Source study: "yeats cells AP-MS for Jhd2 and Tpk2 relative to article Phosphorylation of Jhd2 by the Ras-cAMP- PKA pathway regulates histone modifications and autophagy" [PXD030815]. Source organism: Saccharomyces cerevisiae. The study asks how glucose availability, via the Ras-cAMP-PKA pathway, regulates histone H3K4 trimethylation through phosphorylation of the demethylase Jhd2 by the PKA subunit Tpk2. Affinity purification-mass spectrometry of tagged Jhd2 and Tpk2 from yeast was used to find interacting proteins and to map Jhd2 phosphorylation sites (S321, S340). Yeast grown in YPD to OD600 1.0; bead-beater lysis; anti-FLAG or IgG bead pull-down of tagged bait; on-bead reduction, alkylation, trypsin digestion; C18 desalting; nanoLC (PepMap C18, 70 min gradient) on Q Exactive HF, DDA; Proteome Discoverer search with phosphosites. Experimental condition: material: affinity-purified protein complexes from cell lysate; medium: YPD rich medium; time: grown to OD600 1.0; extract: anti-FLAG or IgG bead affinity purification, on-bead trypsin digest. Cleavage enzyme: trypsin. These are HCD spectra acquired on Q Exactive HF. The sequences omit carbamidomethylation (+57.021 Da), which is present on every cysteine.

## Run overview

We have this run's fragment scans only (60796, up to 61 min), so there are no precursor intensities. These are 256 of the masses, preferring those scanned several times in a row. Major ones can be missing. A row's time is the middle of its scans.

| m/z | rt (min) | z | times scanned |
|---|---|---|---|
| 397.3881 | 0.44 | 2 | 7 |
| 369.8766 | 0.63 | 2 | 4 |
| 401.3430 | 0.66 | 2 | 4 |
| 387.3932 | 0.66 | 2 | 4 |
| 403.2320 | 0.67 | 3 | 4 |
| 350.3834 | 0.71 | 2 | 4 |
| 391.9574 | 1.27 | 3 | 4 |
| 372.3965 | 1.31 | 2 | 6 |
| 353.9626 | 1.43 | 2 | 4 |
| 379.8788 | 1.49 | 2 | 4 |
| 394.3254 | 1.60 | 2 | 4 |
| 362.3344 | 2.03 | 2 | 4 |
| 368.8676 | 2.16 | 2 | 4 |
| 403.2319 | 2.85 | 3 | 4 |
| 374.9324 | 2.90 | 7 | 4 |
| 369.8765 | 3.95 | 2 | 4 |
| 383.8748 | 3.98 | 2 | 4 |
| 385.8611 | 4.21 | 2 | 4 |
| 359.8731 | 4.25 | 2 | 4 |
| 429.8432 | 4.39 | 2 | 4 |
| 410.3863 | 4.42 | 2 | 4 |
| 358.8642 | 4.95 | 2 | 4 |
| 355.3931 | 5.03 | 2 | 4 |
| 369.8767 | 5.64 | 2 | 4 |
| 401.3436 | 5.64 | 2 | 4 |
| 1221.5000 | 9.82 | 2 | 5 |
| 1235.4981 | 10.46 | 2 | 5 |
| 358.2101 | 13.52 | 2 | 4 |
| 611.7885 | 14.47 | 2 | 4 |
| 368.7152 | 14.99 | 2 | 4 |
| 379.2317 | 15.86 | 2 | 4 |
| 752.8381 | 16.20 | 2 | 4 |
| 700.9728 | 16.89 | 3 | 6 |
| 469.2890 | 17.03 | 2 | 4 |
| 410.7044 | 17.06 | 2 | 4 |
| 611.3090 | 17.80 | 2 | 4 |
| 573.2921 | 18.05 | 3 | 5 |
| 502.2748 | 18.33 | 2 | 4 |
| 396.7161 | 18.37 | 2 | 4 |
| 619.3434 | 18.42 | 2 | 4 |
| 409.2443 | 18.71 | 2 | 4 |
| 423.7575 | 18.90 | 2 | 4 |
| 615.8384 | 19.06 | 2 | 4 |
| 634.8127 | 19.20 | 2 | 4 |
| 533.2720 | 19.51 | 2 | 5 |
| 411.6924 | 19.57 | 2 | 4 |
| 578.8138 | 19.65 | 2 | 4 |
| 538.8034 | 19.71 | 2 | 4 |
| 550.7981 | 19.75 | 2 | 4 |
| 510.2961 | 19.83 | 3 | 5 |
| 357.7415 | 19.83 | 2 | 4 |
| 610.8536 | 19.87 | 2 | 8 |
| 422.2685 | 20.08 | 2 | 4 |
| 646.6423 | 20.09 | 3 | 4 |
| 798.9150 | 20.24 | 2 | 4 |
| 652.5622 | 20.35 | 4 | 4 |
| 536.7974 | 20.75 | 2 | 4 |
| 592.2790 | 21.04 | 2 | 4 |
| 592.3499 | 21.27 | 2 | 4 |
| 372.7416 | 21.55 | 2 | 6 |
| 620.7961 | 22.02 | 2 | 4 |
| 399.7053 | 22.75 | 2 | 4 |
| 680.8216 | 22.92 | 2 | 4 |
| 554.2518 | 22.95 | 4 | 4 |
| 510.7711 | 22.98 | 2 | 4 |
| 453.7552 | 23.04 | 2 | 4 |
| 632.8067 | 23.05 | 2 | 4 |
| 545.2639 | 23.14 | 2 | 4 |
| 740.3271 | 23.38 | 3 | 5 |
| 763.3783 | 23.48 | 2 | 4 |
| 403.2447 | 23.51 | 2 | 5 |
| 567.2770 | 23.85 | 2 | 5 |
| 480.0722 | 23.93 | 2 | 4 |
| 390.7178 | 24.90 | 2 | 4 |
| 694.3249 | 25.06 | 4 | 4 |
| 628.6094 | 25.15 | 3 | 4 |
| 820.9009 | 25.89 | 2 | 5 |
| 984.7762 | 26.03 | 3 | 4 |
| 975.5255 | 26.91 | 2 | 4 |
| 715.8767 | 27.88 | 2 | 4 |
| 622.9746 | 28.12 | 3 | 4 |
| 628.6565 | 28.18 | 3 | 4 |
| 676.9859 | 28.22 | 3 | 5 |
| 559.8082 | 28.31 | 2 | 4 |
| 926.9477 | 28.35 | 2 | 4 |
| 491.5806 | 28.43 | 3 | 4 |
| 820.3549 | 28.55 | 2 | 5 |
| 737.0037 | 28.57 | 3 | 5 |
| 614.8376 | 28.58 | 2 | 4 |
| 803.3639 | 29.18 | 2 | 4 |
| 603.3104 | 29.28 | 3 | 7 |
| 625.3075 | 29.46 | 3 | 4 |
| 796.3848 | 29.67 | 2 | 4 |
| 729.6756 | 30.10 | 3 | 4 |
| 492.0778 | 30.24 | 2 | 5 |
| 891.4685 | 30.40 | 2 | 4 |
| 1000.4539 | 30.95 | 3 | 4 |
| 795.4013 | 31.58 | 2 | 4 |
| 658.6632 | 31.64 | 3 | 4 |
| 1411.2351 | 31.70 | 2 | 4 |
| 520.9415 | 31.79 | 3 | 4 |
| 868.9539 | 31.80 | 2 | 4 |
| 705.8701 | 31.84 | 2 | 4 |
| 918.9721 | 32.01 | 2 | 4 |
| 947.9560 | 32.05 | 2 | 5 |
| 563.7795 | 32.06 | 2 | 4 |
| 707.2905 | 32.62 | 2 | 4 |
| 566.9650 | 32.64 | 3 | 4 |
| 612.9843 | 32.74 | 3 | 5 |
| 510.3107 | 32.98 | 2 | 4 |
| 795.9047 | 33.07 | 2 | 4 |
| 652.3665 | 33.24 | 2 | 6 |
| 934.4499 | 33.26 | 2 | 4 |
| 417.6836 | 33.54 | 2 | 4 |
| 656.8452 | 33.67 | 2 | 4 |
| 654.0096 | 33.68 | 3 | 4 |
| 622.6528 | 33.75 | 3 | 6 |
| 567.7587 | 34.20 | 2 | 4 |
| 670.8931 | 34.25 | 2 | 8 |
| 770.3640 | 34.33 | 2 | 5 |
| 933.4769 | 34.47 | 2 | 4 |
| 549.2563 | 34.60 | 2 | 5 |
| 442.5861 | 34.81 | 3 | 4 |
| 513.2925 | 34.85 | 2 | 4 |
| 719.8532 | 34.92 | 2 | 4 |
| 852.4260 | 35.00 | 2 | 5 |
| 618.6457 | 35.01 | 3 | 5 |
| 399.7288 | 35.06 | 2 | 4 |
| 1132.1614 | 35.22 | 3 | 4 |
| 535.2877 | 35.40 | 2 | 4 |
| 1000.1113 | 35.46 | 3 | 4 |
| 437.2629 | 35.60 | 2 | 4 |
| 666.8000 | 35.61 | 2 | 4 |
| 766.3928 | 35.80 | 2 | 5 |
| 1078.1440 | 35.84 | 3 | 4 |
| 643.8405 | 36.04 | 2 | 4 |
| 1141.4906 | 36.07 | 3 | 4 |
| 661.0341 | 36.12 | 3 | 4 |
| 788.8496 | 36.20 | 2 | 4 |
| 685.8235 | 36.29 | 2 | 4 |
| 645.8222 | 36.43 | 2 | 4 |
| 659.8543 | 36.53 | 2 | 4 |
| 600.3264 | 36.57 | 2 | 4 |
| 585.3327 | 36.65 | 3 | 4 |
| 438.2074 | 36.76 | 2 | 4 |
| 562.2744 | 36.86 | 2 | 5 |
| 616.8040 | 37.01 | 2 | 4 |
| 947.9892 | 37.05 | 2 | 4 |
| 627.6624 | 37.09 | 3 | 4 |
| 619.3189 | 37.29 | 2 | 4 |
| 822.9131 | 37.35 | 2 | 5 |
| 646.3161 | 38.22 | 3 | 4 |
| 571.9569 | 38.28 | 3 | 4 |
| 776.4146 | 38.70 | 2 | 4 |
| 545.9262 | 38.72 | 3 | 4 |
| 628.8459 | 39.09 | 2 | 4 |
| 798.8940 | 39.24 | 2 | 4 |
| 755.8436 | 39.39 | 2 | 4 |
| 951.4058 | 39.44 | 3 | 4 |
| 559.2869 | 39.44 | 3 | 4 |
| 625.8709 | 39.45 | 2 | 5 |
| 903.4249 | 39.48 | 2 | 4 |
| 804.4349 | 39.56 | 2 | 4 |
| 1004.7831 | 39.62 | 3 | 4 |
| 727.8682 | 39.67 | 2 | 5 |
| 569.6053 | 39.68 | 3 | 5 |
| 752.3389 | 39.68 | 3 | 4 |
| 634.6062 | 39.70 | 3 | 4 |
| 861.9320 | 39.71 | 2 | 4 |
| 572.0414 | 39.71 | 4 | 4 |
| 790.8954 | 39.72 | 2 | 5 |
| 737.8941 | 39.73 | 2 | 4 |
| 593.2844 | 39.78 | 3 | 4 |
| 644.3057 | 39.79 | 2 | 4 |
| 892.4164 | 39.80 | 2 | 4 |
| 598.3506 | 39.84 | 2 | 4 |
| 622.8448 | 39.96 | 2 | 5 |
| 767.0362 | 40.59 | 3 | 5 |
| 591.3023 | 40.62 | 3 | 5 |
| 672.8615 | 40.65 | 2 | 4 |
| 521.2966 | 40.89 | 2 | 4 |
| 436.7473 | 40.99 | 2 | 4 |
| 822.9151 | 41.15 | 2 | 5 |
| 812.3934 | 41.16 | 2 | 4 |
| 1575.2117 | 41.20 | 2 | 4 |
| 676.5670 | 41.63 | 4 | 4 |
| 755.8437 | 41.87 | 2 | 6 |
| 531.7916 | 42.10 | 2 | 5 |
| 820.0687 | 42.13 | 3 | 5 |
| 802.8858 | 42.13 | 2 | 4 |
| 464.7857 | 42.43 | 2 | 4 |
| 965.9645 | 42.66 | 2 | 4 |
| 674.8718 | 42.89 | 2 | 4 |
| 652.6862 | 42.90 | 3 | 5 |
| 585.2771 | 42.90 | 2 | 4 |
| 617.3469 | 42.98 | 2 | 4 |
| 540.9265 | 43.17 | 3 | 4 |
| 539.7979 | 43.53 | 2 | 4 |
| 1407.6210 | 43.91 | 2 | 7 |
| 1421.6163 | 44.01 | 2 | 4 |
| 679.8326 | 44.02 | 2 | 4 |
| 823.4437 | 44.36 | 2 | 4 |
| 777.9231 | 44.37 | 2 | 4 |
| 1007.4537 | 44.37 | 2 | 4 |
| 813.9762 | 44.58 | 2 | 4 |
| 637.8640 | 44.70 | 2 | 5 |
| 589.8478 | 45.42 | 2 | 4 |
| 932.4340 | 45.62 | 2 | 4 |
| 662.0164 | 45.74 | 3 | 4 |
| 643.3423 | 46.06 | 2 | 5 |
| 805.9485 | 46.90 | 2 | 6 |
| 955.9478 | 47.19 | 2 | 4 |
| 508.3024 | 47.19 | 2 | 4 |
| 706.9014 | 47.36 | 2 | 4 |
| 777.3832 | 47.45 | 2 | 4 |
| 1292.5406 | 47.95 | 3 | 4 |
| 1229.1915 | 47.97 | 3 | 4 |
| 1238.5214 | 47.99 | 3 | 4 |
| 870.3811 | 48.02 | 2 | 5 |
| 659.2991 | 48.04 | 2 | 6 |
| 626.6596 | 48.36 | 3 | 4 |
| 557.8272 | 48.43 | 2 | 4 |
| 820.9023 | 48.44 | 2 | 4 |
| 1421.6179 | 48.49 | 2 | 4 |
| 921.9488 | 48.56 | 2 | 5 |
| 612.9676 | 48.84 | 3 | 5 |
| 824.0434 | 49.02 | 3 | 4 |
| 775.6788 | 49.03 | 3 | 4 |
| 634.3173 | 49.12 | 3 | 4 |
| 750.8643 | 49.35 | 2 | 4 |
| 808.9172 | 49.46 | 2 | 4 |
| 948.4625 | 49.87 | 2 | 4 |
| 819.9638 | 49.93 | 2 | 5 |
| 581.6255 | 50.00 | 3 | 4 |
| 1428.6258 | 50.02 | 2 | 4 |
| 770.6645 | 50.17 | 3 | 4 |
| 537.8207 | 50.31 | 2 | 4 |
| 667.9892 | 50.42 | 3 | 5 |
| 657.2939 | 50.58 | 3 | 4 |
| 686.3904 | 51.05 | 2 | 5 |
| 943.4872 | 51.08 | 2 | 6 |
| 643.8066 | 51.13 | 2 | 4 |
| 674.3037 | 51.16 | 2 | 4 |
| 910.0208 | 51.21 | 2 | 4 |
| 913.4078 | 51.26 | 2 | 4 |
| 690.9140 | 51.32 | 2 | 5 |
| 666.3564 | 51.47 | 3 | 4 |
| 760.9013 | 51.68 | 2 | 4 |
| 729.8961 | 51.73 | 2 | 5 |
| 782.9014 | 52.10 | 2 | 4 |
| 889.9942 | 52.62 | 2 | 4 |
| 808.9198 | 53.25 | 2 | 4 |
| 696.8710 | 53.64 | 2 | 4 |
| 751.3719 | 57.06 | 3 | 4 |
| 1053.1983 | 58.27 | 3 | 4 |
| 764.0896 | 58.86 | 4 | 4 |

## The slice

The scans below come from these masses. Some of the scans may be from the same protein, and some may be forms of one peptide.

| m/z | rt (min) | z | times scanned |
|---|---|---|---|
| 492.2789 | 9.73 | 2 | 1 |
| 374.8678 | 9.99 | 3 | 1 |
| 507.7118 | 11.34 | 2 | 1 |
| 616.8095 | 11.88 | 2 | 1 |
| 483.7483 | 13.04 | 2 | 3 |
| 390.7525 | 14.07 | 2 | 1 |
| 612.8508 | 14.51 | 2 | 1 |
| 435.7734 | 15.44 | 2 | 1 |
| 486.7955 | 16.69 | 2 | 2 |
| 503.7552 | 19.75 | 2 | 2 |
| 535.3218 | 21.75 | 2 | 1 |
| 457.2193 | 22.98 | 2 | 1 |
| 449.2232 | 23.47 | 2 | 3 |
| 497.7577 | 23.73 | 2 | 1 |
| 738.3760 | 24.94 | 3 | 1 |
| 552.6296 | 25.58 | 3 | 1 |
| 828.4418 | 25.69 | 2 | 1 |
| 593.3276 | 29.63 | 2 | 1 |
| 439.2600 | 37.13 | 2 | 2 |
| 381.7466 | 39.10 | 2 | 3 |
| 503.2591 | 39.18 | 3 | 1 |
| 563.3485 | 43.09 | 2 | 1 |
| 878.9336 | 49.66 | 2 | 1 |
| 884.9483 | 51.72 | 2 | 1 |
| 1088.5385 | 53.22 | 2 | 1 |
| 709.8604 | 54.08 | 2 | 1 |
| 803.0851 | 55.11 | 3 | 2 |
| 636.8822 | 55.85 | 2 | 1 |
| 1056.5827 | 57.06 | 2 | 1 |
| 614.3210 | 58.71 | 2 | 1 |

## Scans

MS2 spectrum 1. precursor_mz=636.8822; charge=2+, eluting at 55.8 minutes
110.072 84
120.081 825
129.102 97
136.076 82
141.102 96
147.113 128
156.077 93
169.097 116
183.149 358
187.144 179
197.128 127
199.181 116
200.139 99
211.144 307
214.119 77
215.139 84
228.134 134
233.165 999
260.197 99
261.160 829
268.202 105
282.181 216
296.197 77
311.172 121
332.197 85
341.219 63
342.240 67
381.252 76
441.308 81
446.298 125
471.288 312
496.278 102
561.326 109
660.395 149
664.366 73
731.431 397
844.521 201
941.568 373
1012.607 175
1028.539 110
Assignment: FLAPLAVDSVLK
Chance of being right: 0.99
Peaks accounted for: 233.165 a2, 261.160 b2, 120.081 F immonium, 731.431 y7, 941.568 y9, 183.149 int. PL-CO, 471.288 y9^2+, 211.144 int. PL, 282.181 int. LAP, 844.521 y8, 1012.607 y10, 660.395 y6, 147.113 y1, 446.298 y4, 169.097 int. AP, 561.326 y5, 496.278 int. PLAVD, 260.197 y2, 129.102 y1-H2O, 141.102 int. AP-CO, 332.197 b3, 381.252 int. PLAV, 342.240 y3-NH3

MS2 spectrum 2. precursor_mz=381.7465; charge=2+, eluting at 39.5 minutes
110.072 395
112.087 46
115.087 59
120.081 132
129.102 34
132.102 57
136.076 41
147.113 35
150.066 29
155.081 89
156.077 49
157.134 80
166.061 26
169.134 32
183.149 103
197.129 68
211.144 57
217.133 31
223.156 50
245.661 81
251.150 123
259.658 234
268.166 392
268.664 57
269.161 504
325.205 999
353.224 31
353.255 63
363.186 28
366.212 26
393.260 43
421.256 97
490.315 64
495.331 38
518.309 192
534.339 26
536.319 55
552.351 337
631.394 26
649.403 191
Assignment: LPGIIHI
Chance of being right: 0.98
Peaks accounted for: 325.205 y6^2+, 269.161 y2, 110.072 H immonium, 268.166 b3, 552.351 y5, 518.309 int. PGIIH, 649.403 y6, 251.150 y2-H2O, 183.149 a2, 421.256 int. GIIH, 155.081 int. PG, 132.102 y1, 211.144 b2, 495.331 y4, 631.394 b6

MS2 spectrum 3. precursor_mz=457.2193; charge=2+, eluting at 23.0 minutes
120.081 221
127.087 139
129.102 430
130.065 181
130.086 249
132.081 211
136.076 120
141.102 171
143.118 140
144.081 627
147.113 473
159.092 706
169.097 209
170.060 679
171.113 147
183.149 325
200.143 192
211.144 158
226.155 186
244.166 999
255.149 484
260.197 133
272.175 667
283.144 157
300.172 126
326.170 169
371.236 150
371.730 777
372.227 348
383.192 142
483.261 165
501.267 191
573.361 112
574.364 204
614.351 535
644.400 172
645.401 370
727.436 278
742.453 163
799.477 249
Assignment: M(ox)YDEVLK
Chance of being right: 0.90
Peaks accounted for: 147.113 y1, 129.102 y1-H2O, 130.086 y1-NH3, 260.197 y2, 136.076 Y immonium
Likely co-fragmented peptide: WLIEGAPK/2 at m/z 457.26, with 244.166 y2, 300.172 b2, 372.227 y4, 501.267 y5, 614.351 y6, 727.436 y7

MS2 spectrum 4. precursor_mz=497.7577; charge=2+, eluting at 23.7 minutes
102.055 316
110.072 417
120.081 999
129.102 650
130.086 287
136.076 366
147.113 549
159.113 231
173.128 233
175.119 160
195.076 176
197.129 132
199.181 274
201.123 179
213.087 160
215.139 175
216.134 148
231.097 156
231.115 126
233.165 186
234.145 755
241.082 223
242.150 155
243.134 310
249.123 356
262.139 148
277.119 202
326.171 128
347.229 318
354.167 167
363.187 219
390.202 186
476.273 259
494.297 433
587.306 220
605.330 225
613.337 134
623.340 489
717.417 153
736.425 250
Assignment: EEIEFLSK
Chance of being right: 0.99
Peaks accounted for: 120.081 F immonium, 234.145 y2, 129.102 y1-H2O, 147.113 y1, 623.340 y5, 494.297 y4, 249.123 int. EF-CO, 347.229 y3, 102.055 a1, 243.134 int. EI, 130.086 y1-NH3, 736.425 y6, 173.128 int. LS-CO, 605.330 y5-H2O, 241.082 b2-H2O, 277.119 int. EF, 390.202 int. IEF, 201.123 int. LS, 215.139 int. EI-CO, 354.167 b3-H2O, 231.097 a2, 216.134 y2-H2O

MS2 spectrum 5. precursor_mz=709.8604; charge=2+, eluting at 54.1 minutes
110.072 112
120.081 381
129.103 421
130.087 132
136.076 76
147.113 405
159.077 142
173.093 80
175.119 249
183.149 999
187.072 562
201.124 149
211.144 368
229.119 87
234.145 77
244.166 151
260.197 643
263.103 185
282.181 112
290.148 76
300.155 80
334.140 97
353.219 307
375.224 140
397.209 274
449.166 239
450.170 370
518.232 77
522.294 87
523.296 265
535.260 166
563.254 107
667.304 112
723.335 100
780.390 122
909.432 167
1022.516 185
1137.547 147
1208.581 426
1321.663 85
Assignment: PIADIELFTEDR
Chance of being right: 0.99
Peaks accounted for: 183.149 a2, 187.072 int. AD, 1208.581 y10, 120.081 F immonium, 211.144 b2, 397.209 b4, 175.119 y1, 1022.516 y8, 909.432 y7, 201.124 int. DI-CO, 1137.547 y9, 159.077 int. AD-CO, 780.390 y6, 282.181 b3, 667.304 y5, 229.119 int. DI, 1321.663 y11, 300.155 int. IAD, 290.148 y2

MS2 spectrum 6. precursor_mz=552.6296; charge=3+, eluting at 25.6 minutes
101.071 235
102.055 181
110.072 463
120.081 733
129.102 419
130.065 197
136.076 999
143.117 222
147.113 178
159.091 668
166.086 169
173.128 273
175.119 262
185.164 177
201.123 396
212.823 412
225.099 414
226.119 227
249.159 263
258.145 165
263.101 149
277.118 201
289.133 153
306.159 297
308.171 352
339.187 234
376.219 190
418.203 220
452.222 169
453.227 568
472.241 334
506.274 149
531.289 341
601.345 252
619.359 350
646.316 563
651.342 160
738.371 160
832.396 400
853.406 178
Assignment: GIHPTIIADSFQSAAK
Chance of being right: 0.99
Peaks accounted for: 120.081 F immonium, 110.072 H immonium, 129.102 y1-H2O, 201.123 y2-NH3, 308.171 b3, 619.359 b6, 601.345 b6-H2O, 101.071 Q immonium, 143.117 a2, 418.203 y8-H2O^2+, 376.219 y4, 147.113 y1, 853.406 y8, 738.371 y7, 651.342 y6, 506.274 b5

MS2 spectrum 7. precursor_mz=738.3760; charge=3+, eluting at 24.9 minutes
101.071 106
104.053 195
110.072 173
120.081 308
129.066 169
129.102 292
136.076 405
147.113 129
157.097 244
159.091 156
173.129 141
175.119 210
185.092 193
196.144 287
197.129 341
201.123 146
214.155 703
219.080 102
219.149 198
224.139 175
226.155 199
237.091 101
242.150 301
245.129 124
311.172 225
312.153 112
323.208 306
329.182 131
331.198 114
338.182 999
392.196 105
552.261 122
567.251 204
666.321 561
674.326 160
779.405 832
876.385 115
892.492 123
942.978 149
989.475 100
Assignment: QISPPKPDTENNIIVNDYR
Chance of being right: 0.90
Peaks accounted for: 338.182 y2, 779.405 y6, 214.155 a2, 666.321 y5, 136.076 Y immonium, 323.208 int. PPK, 242.150 b2, 157.097 int. SP-CO, 311.172 b3-H2O, 175.119 y1, 567.251 y4, 226.155 int. PK, 185.092 int. SP, 224.139 b2-H2O, 942.978 y16^2+, 201.123 int. IS, 173.129 int. IS-CO, 329.182 b3, 892.492 y7, 312.153 b3-NH3, 101.071 a1

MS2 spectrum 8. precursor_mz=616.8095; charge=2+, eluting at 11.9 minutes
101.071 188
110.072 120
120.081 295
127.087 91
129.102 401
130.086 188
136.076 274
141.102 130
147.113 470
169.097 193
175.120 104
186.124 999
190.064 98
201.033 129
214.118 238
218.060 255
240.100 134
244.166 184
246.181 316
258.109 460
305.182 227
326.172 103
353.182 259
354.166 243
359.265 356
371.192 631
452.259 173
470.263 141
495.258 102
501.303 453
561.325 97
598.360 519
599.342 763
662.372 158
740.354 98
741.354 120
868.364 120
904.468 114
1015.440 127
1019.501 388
Assignment: NVDNQTSDLVK
Chance of being right: 0.99
Peaks accounted for: 186.124 a2, 147.113 y1, 129.102 y1-H2O, 1019.501 y9, 359.265 y3, 246.181 y2, 214.118 b2, 101.071 Q immonium, 130.086 y1-NH3, 662.372 y6, 904.468 y8, 561.325 y5

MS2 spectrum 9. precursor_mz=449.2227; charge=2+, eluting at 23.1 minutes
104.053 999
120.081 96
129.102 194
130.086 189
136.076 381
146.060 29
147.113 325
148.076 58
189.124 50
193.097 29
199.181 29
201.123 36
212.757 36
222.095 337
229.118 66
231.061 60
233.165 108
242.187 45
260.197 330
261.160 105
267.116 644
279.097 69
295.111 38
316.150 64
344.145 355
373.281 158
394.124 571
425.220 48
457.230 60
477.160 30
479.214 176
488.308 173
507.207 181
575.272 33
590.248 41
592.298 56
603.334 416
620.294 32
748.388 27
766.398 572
Assignment: MYDEVLK
Chance of being right: 0.95
Peaks accounted for: 104.053 M immonium, 267.116 a2, 766.398 y6, 603.334 y5, 136.076 Y immonium, 344.145 int. DEV, 260.197 y2, 147.113 y1, 129.102 y1-H2O, 130.086 y1-NH3, 507.207 int. YDEV, 488.308 y4, 279.097 int. YD, 229.118 int. EV, 457.230 int. DEVL, 242.187 y2-H2O, 295.111 b2, 201.123 int. EV-CO, 748.388 y6-H2O

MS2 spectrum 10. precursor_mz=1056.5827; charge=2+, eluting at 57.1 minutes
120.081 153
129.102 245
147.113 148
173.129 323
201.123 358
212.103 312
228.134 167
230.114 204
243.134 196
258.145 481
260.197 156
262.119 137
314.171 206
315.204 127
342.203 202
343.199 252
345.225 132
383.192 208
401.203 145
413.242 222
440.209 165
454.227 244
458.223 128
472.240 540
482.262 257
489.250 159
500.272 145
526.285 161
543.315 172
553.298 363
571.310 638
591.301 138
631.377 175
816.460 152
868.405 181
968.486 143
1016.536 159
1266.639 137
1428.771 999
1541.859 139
Assignment: ASALEVIPTTLAENAGLNSIK
Chance of being right: 0.99
Peaks accounted for: 1428.771 y14, 571.310 b6, 472.240 b5, 553.298 b6-H2O, 201.123 int. SI, 173.129 int. SI-CO, 212.103 b3-H2O, 343.199 b4, 129.102 y1-H2O, 454.227 b5-H2O, 413.242 int. ALEV, 314.171 int. ALE, 230.114 b3, 342.203 int. LEV, 243.134 int. LE, 631.377 y6, 543.315 a6, 228.134 int. LN, 1016.536 y10, 260.197 y2, 816.460 y8, 147.113 y1, 401.203 int. SALE, 1541.859 y15, 315.204 a4

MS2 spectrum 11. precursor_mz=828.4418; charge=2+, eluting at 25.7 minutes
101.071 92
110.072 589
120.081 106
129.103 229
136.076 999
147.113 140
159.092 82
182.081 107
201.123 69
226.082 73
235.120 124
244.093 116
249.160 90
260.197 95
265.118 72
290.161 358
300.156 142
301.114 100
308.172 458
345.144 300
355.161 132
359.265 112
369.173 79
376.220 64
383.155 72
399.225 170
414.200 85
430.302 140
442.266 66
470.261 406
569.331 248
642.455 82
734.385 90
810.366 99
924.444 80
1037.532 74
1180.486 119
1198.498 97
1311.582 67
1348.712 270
The same neutral mass as scan 6, in a different charge state and at about the same time. Shared peaks include that scan's b3, y1 and y4.
Assignment: GIHPTIIADSFQSAAK
Chance of being right: 0.90
Peaks accounted for: 110.072 H immonium, 308.172 b3, 290.161 b3-H2O, 1348.712 y13, 129.103 y1-H2O, 300.156 int. IAD, 147.113 y1, 120.081 F immonium, 101.071 Q immonium, 734.385 y14-H2O^2+, 924.444 y9, 1037.532 y10, 201.123 y2-NH3, 376.220 y4

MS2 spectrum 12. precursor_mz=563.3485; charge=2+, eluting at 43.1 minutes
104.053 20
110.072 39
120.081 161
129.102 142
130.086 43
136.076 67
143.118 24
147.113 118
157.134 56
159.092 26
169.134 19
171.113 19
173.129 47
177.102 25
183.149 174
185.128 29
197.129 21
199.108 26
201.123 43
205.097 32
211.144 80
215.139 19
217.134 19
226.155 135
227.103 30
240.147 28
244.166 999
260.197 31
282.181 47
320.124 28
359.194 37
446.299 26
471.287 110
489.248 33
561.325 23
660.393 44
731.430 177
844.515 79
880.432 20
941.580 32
Compared with scan 1, this peptide measures about 147.07 Da lighter. Recurring here: that scan's y1, y2, y4, y5, y6, y7, y8 and y9^2+. Shifted by that mass: scan 1's b3 to 185.128 (b2 here).
Assignment: LAPLAVDSVLK
Chance of being right: 0.99
Peaks accounted for: 731.430 y7, 129.102 y1-H2O, 147.113 y1, 471.287 y9^2+, 844.515 y8, 157.134 a2, 282.181 b3, 660.393 y6, 130.086 y1-NH3, 260.197 y2, 185.128 b2, 446.299 y4, 561.325 y5

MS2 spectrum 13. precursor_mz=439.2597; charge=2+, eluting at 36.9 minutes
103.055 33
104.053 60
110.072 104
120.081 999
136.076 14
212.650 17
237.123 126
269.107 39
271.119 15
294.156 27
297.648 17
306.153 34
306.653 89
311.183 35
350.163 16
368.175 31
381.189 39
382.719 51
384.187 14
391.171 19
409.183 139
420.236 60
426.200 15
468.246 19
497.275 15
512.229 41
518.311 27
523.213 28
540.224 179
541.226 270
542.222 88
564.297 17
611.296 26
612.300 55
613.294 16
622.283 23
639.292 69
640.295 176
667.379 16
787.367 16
Compared with scan 2, this peptide measures about 115.03 Da heavier. Shifted by that mass, divided by the ion's charge: that scan's y2 to 384.187 (y3 here), y5 to 667.379 (y6 here), y6^2+ to 382.719 (y7^2+ here).
Assignment: LPGIIHID
Chance of being right: 0.75
Peaks accounted for: 110.072 H immonium, 382.719 y7^2+, 667.379 y6, 497.275 y4, 384.187 y3

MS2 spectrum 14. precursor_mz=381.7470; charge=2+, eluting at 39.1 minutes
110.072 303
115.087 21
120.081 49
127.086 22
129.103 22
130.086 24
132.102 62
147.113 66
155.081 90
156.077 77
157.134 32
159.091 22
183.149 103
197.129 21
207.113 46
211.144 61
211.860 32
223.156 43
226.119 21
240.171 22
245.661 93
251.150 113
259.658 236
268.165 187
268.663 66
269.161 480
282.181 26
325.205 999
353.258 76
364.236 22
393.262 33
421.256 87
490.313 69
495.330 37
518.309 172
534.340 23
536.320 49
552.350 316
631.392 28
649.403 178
The same precursor as scan 2 and at about the same time. Recurring here: that scan's b3, b6, y1, y2, y4, y5, y6 and y6^2+.
Assignment: LPGIIHI
Chance of being right: 0.98
Peaks accounted for: 325.205 y6^2+, 269.161 y2, 552.350 y5, 110.072 H immonium, 268.165 b3, 649.403 y6, 518.309 int. PGIIH, 251.150 y2-H2O, 183.149 a2, 155.081 int. PG, 421.256 int. GIIH, 132.102 y1, 211.144 b2, 495.330 y4, 631.392 b6, 364.236 y3-H2O, 240.171 a3, 127.086 int. PG-CO

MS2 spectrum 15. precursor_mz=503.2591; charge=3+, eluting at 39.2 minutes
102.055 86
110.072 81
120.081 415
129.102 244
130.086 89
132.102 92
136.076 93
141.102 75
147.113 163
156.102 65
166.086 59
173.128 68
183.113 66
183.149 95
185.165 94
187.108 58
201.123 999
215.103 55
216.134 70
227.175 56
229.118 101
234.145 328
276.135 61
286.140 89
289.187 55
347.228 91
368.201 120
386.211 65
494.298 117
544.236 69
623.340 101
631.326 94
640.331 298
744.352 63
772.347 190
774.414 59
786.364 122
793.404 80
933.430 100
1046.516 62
Against scan 4, this peptide measures about 513.25 Da heavier. Shared peaks include that scan's y1, y2, y3, y4 and y5.
Assignment: DIEREEIEFLSK
Chance of being right: 0.99
Peaks accounted for: 201.123 a2, 120.081 F immonium, 234.145 y2, 640.331 y10^2+, 129.102 y1-H2O, 772.347 b6, 147.113 y1, 494.298 y4, 623.340 y5, 229.118 b2, 631.326 y10-H2O^2+, 347.228 y3, 130.086 y1-NH3, 102.055 E immonium, 216.134 y2-H2O, 544.236 int. EREE, 744.352 a6

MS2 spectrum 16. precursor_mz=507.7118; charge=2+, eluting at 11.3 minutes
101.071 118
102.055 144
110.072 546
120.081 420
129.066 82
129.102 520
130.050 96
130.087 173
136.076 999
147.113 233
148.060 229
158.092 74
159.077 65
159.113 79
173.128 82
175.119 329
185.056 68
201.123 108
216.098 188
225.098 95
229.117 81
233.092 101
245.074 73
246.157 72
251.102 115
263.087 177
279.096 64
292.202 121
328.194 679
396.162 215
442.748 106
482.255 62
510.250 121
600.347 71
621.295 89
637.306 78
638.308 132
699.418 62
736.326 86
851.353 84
Assignment: YDDDPYAR
Chance of being right: 0.98
Peaks accounted for: 136.076 Y immonium, 175.119 y1, 251.102 a2, 621.295 y5, 736.326 y6, 851.353 y7, 158.092 y1-NH3, 246.157 y2, 279.096 b2

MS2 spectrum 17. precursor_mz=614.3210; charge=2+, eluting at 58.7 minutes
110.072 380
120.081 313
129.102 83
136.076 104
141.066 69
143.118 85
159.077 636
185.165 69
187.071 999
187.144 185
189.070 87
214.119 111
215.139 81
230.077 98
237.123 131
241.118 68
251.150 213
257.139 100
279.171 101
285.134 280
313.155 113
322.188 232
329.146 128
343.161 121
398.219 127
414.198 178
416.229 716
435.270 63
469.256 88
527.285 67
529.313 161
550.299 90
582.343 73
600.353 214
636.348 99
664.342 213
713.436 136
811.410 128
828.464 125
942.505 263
Assignment: DAVNDLALHFL
Chance of being right: 0.99
Peaks accounted for: 187.071 b2, 416.229 y3, 159.077 a2, 110.072 H immonium, 120.081 F immonium, 285.134 int. HF, 942.505 y8, 322.188 int. ALH, 600.353 y5, 251.150 int. LH, 414.198 int. NDLA, 529.313 y4, 713.436 y6, 329.146 int. VND, 398.219 y3-H2O, 828.464 y7, 343.161 int. NDL, 214.119 int. VN, 279.171 y2, 257.139 int. HF-CO, 230.077 int. ND, 469.256 int. ALHF, 435.270 int. LALH

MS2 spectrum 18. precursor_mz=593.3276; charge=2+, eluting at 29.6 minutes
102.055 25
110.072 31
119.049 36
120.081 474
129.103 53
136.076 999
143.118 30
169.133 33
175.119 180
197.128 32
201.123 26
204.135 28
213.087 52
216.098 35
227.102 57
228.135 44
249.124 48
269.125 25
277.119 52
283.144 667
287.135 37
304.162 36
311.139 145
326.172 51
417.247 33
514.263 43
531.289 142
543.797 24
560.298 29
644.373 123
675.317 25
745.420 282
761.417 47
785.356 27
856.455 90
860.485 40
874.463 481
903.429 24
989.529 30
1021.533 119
Assignment: VPEVSALDLSR
Chance of being right: 0.75
Peaks accounted for: 175.119 y1, 326.172 b3, 761.417 y7, 860.485 y8, 169.133 a2, 197.128 b2, 989.529 y9, 102.055 E immonium, 543.797 y10^2+

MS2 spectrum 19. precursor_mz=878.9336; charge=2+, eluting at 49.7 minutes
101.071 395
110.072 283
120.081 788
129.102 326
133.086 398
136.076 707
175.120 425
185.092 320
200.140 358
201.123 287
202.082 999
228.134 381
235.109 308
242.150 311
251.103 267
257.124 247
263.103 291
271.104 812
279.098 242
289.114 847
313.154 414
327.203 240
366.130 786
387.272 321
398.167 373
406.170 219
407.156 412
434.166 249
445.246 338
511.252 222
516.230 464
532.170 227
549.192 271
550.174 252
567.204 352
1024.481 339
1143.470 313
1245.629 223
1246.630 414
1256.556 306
Assignment: not identified

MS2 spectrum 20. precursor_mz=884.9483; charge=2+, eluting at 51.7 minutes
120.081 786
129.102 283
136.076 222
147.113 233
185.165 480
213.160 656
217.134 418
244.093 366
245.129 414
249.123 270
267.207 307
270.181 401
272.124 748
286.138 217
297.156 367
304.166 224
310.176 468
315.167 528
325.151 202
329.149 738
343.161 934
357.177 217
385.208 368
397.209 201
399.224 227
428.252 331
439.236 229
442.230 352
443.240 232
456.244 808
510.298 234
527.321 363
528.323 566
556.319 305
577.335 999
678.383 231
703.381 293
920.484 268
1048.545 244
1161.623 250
Assignment: EFSPFLQNQTPGIYK
Chance of being right: 0.99
Peaks accounted for: 577.335 y5, 120.081 F immonium, 310.176 y2, 703.381 y12^2+, 129.102 y1-H2O, 249.123 a2, 920.484 y8, 1161.623 y10, 1048.545 y9, 147.113 y1, 678.383 y6, 136.076 Y immonium

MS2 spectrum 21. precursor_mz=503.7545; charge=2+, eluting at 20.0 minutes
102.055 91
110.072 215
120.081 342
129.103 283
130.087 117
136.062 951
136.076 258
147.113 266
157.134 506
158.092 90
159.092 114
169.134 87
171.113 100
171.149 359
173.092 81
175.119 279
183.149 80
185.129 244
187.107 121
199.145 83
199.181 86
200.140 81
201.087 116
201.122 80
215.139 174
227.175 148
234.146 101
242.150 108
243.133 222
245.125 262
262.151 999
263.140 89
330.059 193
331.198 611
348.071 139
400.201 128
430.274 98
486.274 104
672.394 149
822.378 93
Assignment: IAGYTTHLM
Chance of being right: 0.50
Peaks accounted for: 157.134 a2, 136.076 Y immonium, 185.129 b2, 110.072 H immonium, 400.201 y3, 242.150 b3, 822.378 y7, 263.140 y2

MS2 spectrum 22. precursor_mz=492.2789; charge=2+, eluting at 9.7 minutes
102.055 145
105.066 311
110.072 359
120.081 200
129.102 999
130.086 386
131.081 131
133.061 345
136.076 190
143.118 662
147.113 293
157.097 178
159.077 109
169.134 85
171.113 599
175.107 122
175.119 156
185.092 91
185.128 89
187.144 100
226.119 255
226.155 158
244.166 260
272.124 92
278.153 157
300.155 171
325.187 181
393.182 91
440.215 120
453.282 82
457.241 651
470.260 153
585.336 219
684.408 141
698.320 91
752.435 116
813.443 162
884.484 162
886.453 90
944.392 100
Assignment: VAEVKPQVN
Chance of being right: 0.99
Peaks accounted for: 143.118 a2, 457.241 y4, 171.113 b2, 133.061 y1, 585.336 y5, 325.187 int. PQV, 300.155 b3, 813.443 y7, 884.484 y8, 102.055 E immonium, 684.408 y6, 440.215 y4-NH3, 752.435 b7, 453.282 int. VKPQ

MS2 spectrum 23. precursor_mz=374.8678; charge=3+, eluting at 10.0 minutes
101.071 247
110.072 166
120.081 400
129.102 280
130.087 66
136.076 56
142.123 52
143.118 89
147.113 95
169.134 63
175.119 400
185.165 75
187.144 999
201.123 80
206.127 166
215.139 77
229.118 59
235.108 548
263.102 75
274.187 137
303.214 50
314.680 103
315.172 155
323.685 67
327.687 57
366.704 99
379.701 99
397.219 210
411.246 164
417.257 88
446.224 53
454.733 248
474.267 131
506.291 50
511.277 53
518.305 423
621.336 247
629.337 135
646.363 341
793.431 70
Assignment: TLDFQTNKR
Chance of being right: 0.99
Peaks accounted for: 187.144 a2, 235.108 int. DF-CO, 518.305 y4, 120.081 F immonium, 175.119 y1, 646.363 y5, 454.733 y7^2+, 101.071 Q immonium, 397.219 y6^2+, 315.172 y5-NH3^2+, 629.337 y5-NH3, 314.680 y5-H2O^2+, 417.257 y3, 201.123 int. LD-CO, 215.139 b2, 263.102 int. DF, 793.431 y6, 323.685 y5^2+, 229.118 int. LD, 446.224 y7-NH3^2+, 511.277 y8^2+, 303.214 y2

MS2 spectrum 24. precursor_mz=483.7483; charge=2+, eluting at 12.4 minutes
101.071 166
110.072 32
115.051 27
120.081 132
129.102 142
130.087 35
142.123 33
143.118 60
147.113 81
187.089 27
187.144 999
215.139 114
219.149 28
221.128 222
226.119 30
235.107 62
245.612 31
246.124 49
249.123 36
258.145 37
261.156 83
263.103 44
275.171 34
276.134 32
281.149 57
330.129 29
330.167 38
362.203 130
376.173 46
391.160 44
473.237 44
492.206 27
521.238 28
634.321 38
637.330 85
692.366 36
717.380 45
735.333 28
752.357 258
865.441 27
Compared with scan 23, the neutral mass is about 156.10 Da lighter. Recurring here: that scan's b2. Moved by the same mass: that scan's y2 to 147.113 (y1 here), y3 to 261.156 (y2 here), y4 to 362.203 (y3 here), y6 to 637.330 (y5 here).
Assignment: TLDFQTNK
Chance of being right: 0.99
Peaks accounted for: 187.144 a2, 752.357 y6, 101.071 Q immonium, 129.102 y1-H2O, 120.081 F immonium, 362.203 y3, 215.139 b2, 637.330 y5, 261.156 y2, 147.113 y1, 235.107 int. DF-CO, 473.237 y4-NH3, 263.103 int. DF, 391.160 int. DFQ, 330.167 b3, 130.087 y1-NH3, 276.134 int. FQ, 735.333 y6-NH3, 865.441 y7, 492.206 int. DFQT

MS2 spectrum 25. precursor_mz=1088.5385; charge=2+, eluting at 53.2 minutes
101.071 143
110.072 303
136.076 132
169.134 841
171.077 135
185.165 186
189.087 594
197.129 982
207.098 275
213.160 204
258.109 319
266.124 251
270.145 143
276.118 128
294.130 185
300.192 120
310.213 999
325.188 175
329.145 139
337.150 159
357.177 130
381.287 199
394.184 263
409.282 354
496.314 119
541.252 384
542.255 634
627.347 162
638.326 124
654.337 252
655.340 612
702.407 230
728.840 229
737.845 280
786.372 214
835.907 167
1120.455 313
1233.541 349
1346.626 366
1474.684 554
Assignment: SGTTNTYEEHILQPVLVSTS
Chance of being right: 0.90
Peaks accounted for: 310.213 int. PVL, 189.087 y2-H2O, 1474.684 b13, 1346.626 b12, 409.282 int. PVLV, 1233.541 b11, 1120.455 b10, 110.072 H immonium, 737.845 b13^2+, 207.098 y2, 702.407 y7, 728.840 b13-H2O^2+, 786.372 b14^2+, 294.130 y3, 325.188 int. QPV, 835.907 b15^2+, 101.071 Q immonium, 329.145 b4-H2O, 136.076 Y immonium, 276.118 y3-H2O, 300.192 int. LVS, 496.314 int. PVLVS

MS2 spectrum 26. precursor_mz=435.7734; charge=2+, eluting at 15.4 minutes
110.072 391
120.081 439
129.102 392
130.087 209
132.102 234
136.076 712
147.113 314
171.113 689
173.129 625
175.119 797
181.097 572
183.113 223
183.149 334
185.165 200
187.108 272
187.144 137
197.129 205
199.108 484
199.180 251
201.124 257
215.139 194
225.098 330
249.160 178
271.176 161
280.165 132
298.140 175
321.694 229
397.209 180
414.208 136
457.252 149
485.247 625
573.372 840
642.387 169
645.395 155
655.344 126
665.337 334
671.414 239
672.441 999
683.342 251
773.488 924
Assignment: PTVSVVIR
Chance of being right: 0.99
Peaks accounted for: 672.441 y6, 773.488 y7, 573.372 y5, 175.119 y1, 171.113 a2, 181.097 b2-H2O, 199.108 b2, 271.176 y2-NH3, 280.165 b3-H2O

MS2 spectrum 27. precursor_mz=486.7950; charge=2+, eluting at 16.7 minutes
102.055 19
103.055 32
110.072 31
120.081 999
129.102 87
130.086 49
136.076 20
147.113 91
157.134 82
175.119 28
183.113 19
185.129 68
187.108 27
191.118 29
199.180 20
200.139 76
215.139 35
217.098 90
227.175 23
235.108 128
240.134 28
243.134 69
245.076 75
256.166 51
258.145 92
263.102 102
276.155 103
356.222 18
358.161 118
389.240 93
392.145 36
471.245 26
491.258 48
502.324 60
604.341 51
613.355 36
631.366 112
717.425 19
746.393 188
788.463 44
Assignment: AIAIIGTGTR
Chance of being right: 0.90
Peaks accounted for: 157.134 a2, 185.129 b2, 604.341 y6, 256.166 b3, 491.258 y5, 788.463 y8, 175.119 y1, 717.425 y7

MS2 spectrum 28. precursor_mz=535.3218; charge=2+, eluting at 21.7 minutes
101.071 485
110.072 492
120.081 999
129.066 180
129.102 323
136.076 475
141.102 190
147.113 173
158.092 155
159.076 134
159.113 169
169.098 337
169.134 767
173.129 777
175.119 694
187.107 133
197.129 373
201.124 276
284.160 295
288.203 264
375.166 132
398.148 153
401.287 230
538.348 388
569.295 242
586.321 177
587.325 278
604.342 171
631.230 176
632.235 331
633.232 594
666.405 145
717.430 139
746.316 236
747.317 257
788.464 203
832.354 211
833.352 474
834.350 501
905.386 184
Against scan 27, this peptide measures about 97.05 Da heavier. The peaks in common include that scan's y1, y6, y7 and y8.
Assignment: PAIAIIGTGTR
Chance of being right: 0.99
Peaks accounted for: 175.119 y1, 169.098 b2, 788.464 y8, 141.102 a2, 604.342 y6, 158.092 y1-NH3, 717.430 y7

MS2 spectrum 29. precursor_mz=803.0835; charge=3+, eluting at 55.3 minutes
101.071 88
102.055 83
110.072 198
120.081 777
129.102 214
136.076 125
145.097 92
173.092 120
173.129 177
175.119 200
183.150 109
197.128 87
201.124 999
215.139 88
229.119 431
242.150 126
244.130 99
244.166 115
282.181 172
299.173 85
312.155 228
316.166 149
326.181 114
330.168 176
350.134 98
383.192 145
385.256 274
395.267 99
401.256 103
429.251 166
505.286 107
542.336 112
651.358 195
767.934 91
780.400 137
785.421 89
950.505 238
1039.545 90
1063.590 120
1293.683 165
Assignment: DLTAEEVDKITELGLEHEPLR
Chance of being right: 0.99
Peaks accounted for: 201.124 a2, 229.119 b2, 385.256 y3, 950.505 y8, 312.155 b3-H2O, 175.119 y1, 110.072 H immonium, 651.358 y5, 330.168 b3, 1293.683 y11, 383.192 b4-H2O, 780.400 y6, 173.092 int. TA, 1063.590 y9, 326.181 y5^2+, 244.130 int. DK, 145.097 int. TA-CO, 767.934 y13^2+, 1039.545 y18^2+, 215.139 int. LT, 197.128 int. LT-H2O, 102.055 E immonium

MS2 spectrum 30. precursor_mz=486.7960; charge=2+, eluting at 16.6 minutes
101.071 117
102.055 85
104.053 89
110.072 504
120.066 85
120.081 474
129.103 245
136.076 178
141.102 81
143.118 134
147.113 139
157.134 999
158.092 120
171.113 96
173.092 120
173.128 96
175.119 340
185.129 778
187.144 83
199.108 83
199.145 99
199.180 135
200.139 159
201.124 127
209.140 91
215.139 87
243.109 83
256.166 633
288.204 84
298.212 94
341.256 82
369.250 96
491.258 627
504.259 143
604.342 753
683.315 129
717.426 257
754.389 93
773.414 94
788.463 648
The same precursor as scan 27 and at about the same time. Recurring here: scan 27's b2, b3, y1, y5, y6, y7 and y8.
Assignment: AIAIIGTGTR
Chance of being right: 0.99
Peaks accounted for: 157.134 a2, 185.129 b2, 604.342 y6, 788.463 y8, 256.166 b3, 491.258 y5, 175.119 y1, 717.426 y7, 143.118 int. IG-CO, 158.092 y1-NH3, 171.113 int. IG, 369.250 b4, 298.212 int. IAI, 341.256 a4

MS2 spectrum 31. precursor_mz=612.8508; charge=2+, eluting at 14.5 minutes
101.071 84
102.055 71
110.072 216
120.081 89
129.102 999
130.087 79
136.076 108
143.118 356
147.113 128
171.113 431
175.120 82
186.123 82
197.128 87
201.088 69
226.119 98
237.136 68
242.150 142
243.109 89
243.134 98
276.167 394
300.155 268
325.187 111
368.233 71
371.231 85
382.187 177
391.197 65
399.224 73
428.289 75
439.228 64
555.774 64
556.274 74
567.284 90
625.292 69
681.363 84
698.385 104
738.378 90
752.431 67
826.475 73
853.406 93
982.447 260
Compared with scan 22, the neutral mass is about 241.14 Da heavier. Recurring here: that scan's b2, b3 and b7. Shifted by that mass: that scan's y4 to 698.385 (y6 here), y5 to 826.475 (y7 here).
Assignment: VAEVKPQVNQI
Chance of being right: 0.99
Peaks accounted for: 171.113 b2, 143.118 a2, 300.155 b3, 242.150 y2-H2O, 325.187 int. PQV, 698.385 y6, 243.134 y2-NH3, 371.231 a4, 101.071 Q immonium, 681.363 y6-NH3, 399.224 b4, 826.475 y7, 102.055 E immonium, 752.431 b7, 439.228 int. PQVN

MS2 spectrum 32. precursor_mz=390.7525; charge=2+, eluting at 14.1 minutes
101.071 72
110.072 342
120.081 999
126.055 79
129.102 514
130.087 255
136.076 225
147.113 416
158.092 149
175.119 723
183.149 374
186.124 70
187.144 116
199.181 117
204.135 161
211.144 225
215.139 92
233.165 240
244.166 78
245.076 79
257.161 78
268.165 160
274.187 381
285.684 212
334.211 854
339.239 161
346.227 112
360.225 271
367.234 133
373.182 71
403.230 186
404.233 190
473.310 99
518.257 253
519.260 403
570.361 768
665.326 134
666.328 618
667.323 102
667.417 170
Assignment: IPPIGVGK
Chance of being right: 0.99
Peaks accounted for: 334.211 y7^2+, 570.361 y6, 129.102 y1-H2O, 147.113 y1, 183.149 a2, 360.225 y4, 130.087 y1-NH3, 211.144 b2, 285.684 y6^2+, 667.417 y7, 204.135 y2, 268.165 int. PIG, 367.234 int. PIGV, 473.310 y5, 186.124 y2-H2O

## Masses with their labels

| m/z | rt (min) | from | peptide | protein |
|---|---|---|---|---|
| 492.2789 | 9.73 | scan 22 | VAEVKPQVN | YDL124W |
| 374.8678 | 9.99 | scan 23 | TLDFQTNKR | RPS17B (or a close relative) |
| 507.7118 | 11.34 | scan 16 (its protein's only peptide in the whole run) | YDDDPYAR | SEC9 (rests on one peptide) |
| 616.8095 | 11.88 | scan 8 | NVDNQTSDLVK | RPS17B (or a close relative) |
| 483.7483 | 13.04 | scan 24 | TLDFQTNK | RPS17B (or a close relative) |
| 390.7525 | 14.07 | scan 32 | IPPIGVGK | PDR16 |
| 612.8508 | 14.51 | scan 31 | VAEVKPQVNQI | YDL124W |
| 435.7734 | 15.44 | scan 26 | PTVSVVIR | CCT4 |
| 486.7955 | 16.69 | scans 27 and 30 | AIAIIGTGTR | YDL124W |
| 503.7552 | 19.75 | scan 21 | IAGYTTHLM (uncertain) | RPS17B (or a close relative), if the peptide is right |
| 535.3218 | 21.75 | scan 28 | PAIAIIGTGTR | YDL124W |
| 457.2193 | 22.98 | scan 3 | M(ox)YDEVLK | PDR16 |
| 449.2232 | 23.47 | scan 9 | MYDEVLK | PDR16 |
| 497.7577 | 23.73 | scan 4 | EEIEFLSK | CCT4 |
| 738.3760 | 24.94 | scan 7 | QISPPKPDTENNIIVNDYR | CCT4 |
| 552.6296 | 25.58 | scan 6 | GIHPTIIADSFQSAAK | CCT4 |
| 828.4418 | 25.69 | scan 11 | GIHPTIIADSFQSAAK | CCT4 |
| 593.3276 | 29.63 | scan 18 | VPEVSALDLSR (uncertain) | RPS17B (or a close relative), if the peptide is right |
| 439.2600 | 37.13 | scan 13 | LPGIIHID (uncertain) | YDL124W, if the peptide is right |
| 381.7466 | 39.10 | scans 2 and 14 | LPGIIHI | YDL124W |
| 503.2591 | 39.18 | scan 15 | DIEREEIEFLSK | CCT4 |
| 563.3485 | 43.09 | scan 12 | LAPLAVDSVLK | CCT4 |
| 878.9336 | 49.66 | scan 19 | no label | - |
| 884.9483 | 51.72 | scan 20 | EFSPFLQNQTPGIYK | YDL124W |
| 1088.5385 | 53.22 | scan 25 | SGTTNTYEEHILQPVLVSTS | CCT4 |
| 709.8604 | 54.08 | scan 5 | PIADIELFTEDR | CCT4 |
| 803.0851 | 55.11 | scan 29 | DLTAEEVDKITELGLEHEPLR | YDL124W |
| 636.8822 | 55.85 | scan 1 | FLAPLAVDSVLK | CCT4 |
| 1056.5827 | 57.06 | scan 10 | ASALEVIPTTLAENAGLNSIK | CCT4 |
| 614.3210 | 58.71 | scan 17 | DAVNDLALHFL | CCT4 |

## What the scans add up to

- Scans 1, 4, 5, 6, 7, 10, 11, 12, 15, 17, 25 and 26: 11 peptides of T-complex protein 1 subunit delta (CCT4, P39078). These scans cover residues 114-129, 169-180, 240-258, 295-305, 315-326, 332-343, 373-380, 444-464 and 487-506 of its 528 residues.
- Scans 2, 14, 20, 22, 27, 28, 29, 30 and 31: 7 peptides of NADPH-dependent alpha-keto amide reductase (YDL124W, Q07551). These scans cover residues 17-27, 52-58, 170-195 and 275-295 of its 312 residues. Scan 13 may belong here too.
- Scans 3, 9 and 32: 2 peptides of Phosphatidylinositol transfer protein PDR16 (PDR16, P53860). These scans cover residues 47-53 and 216-223 of its 351 residues.
- Scans 8, 23 and 24: 3 peptides of Small ribosomal subunit protein eS17B (RPS17B, P14127). These scans cover residues 25-33 and 101-111 of its 136 residues. Each could also come from a close relative. Scans 18 and 21 may belong here too.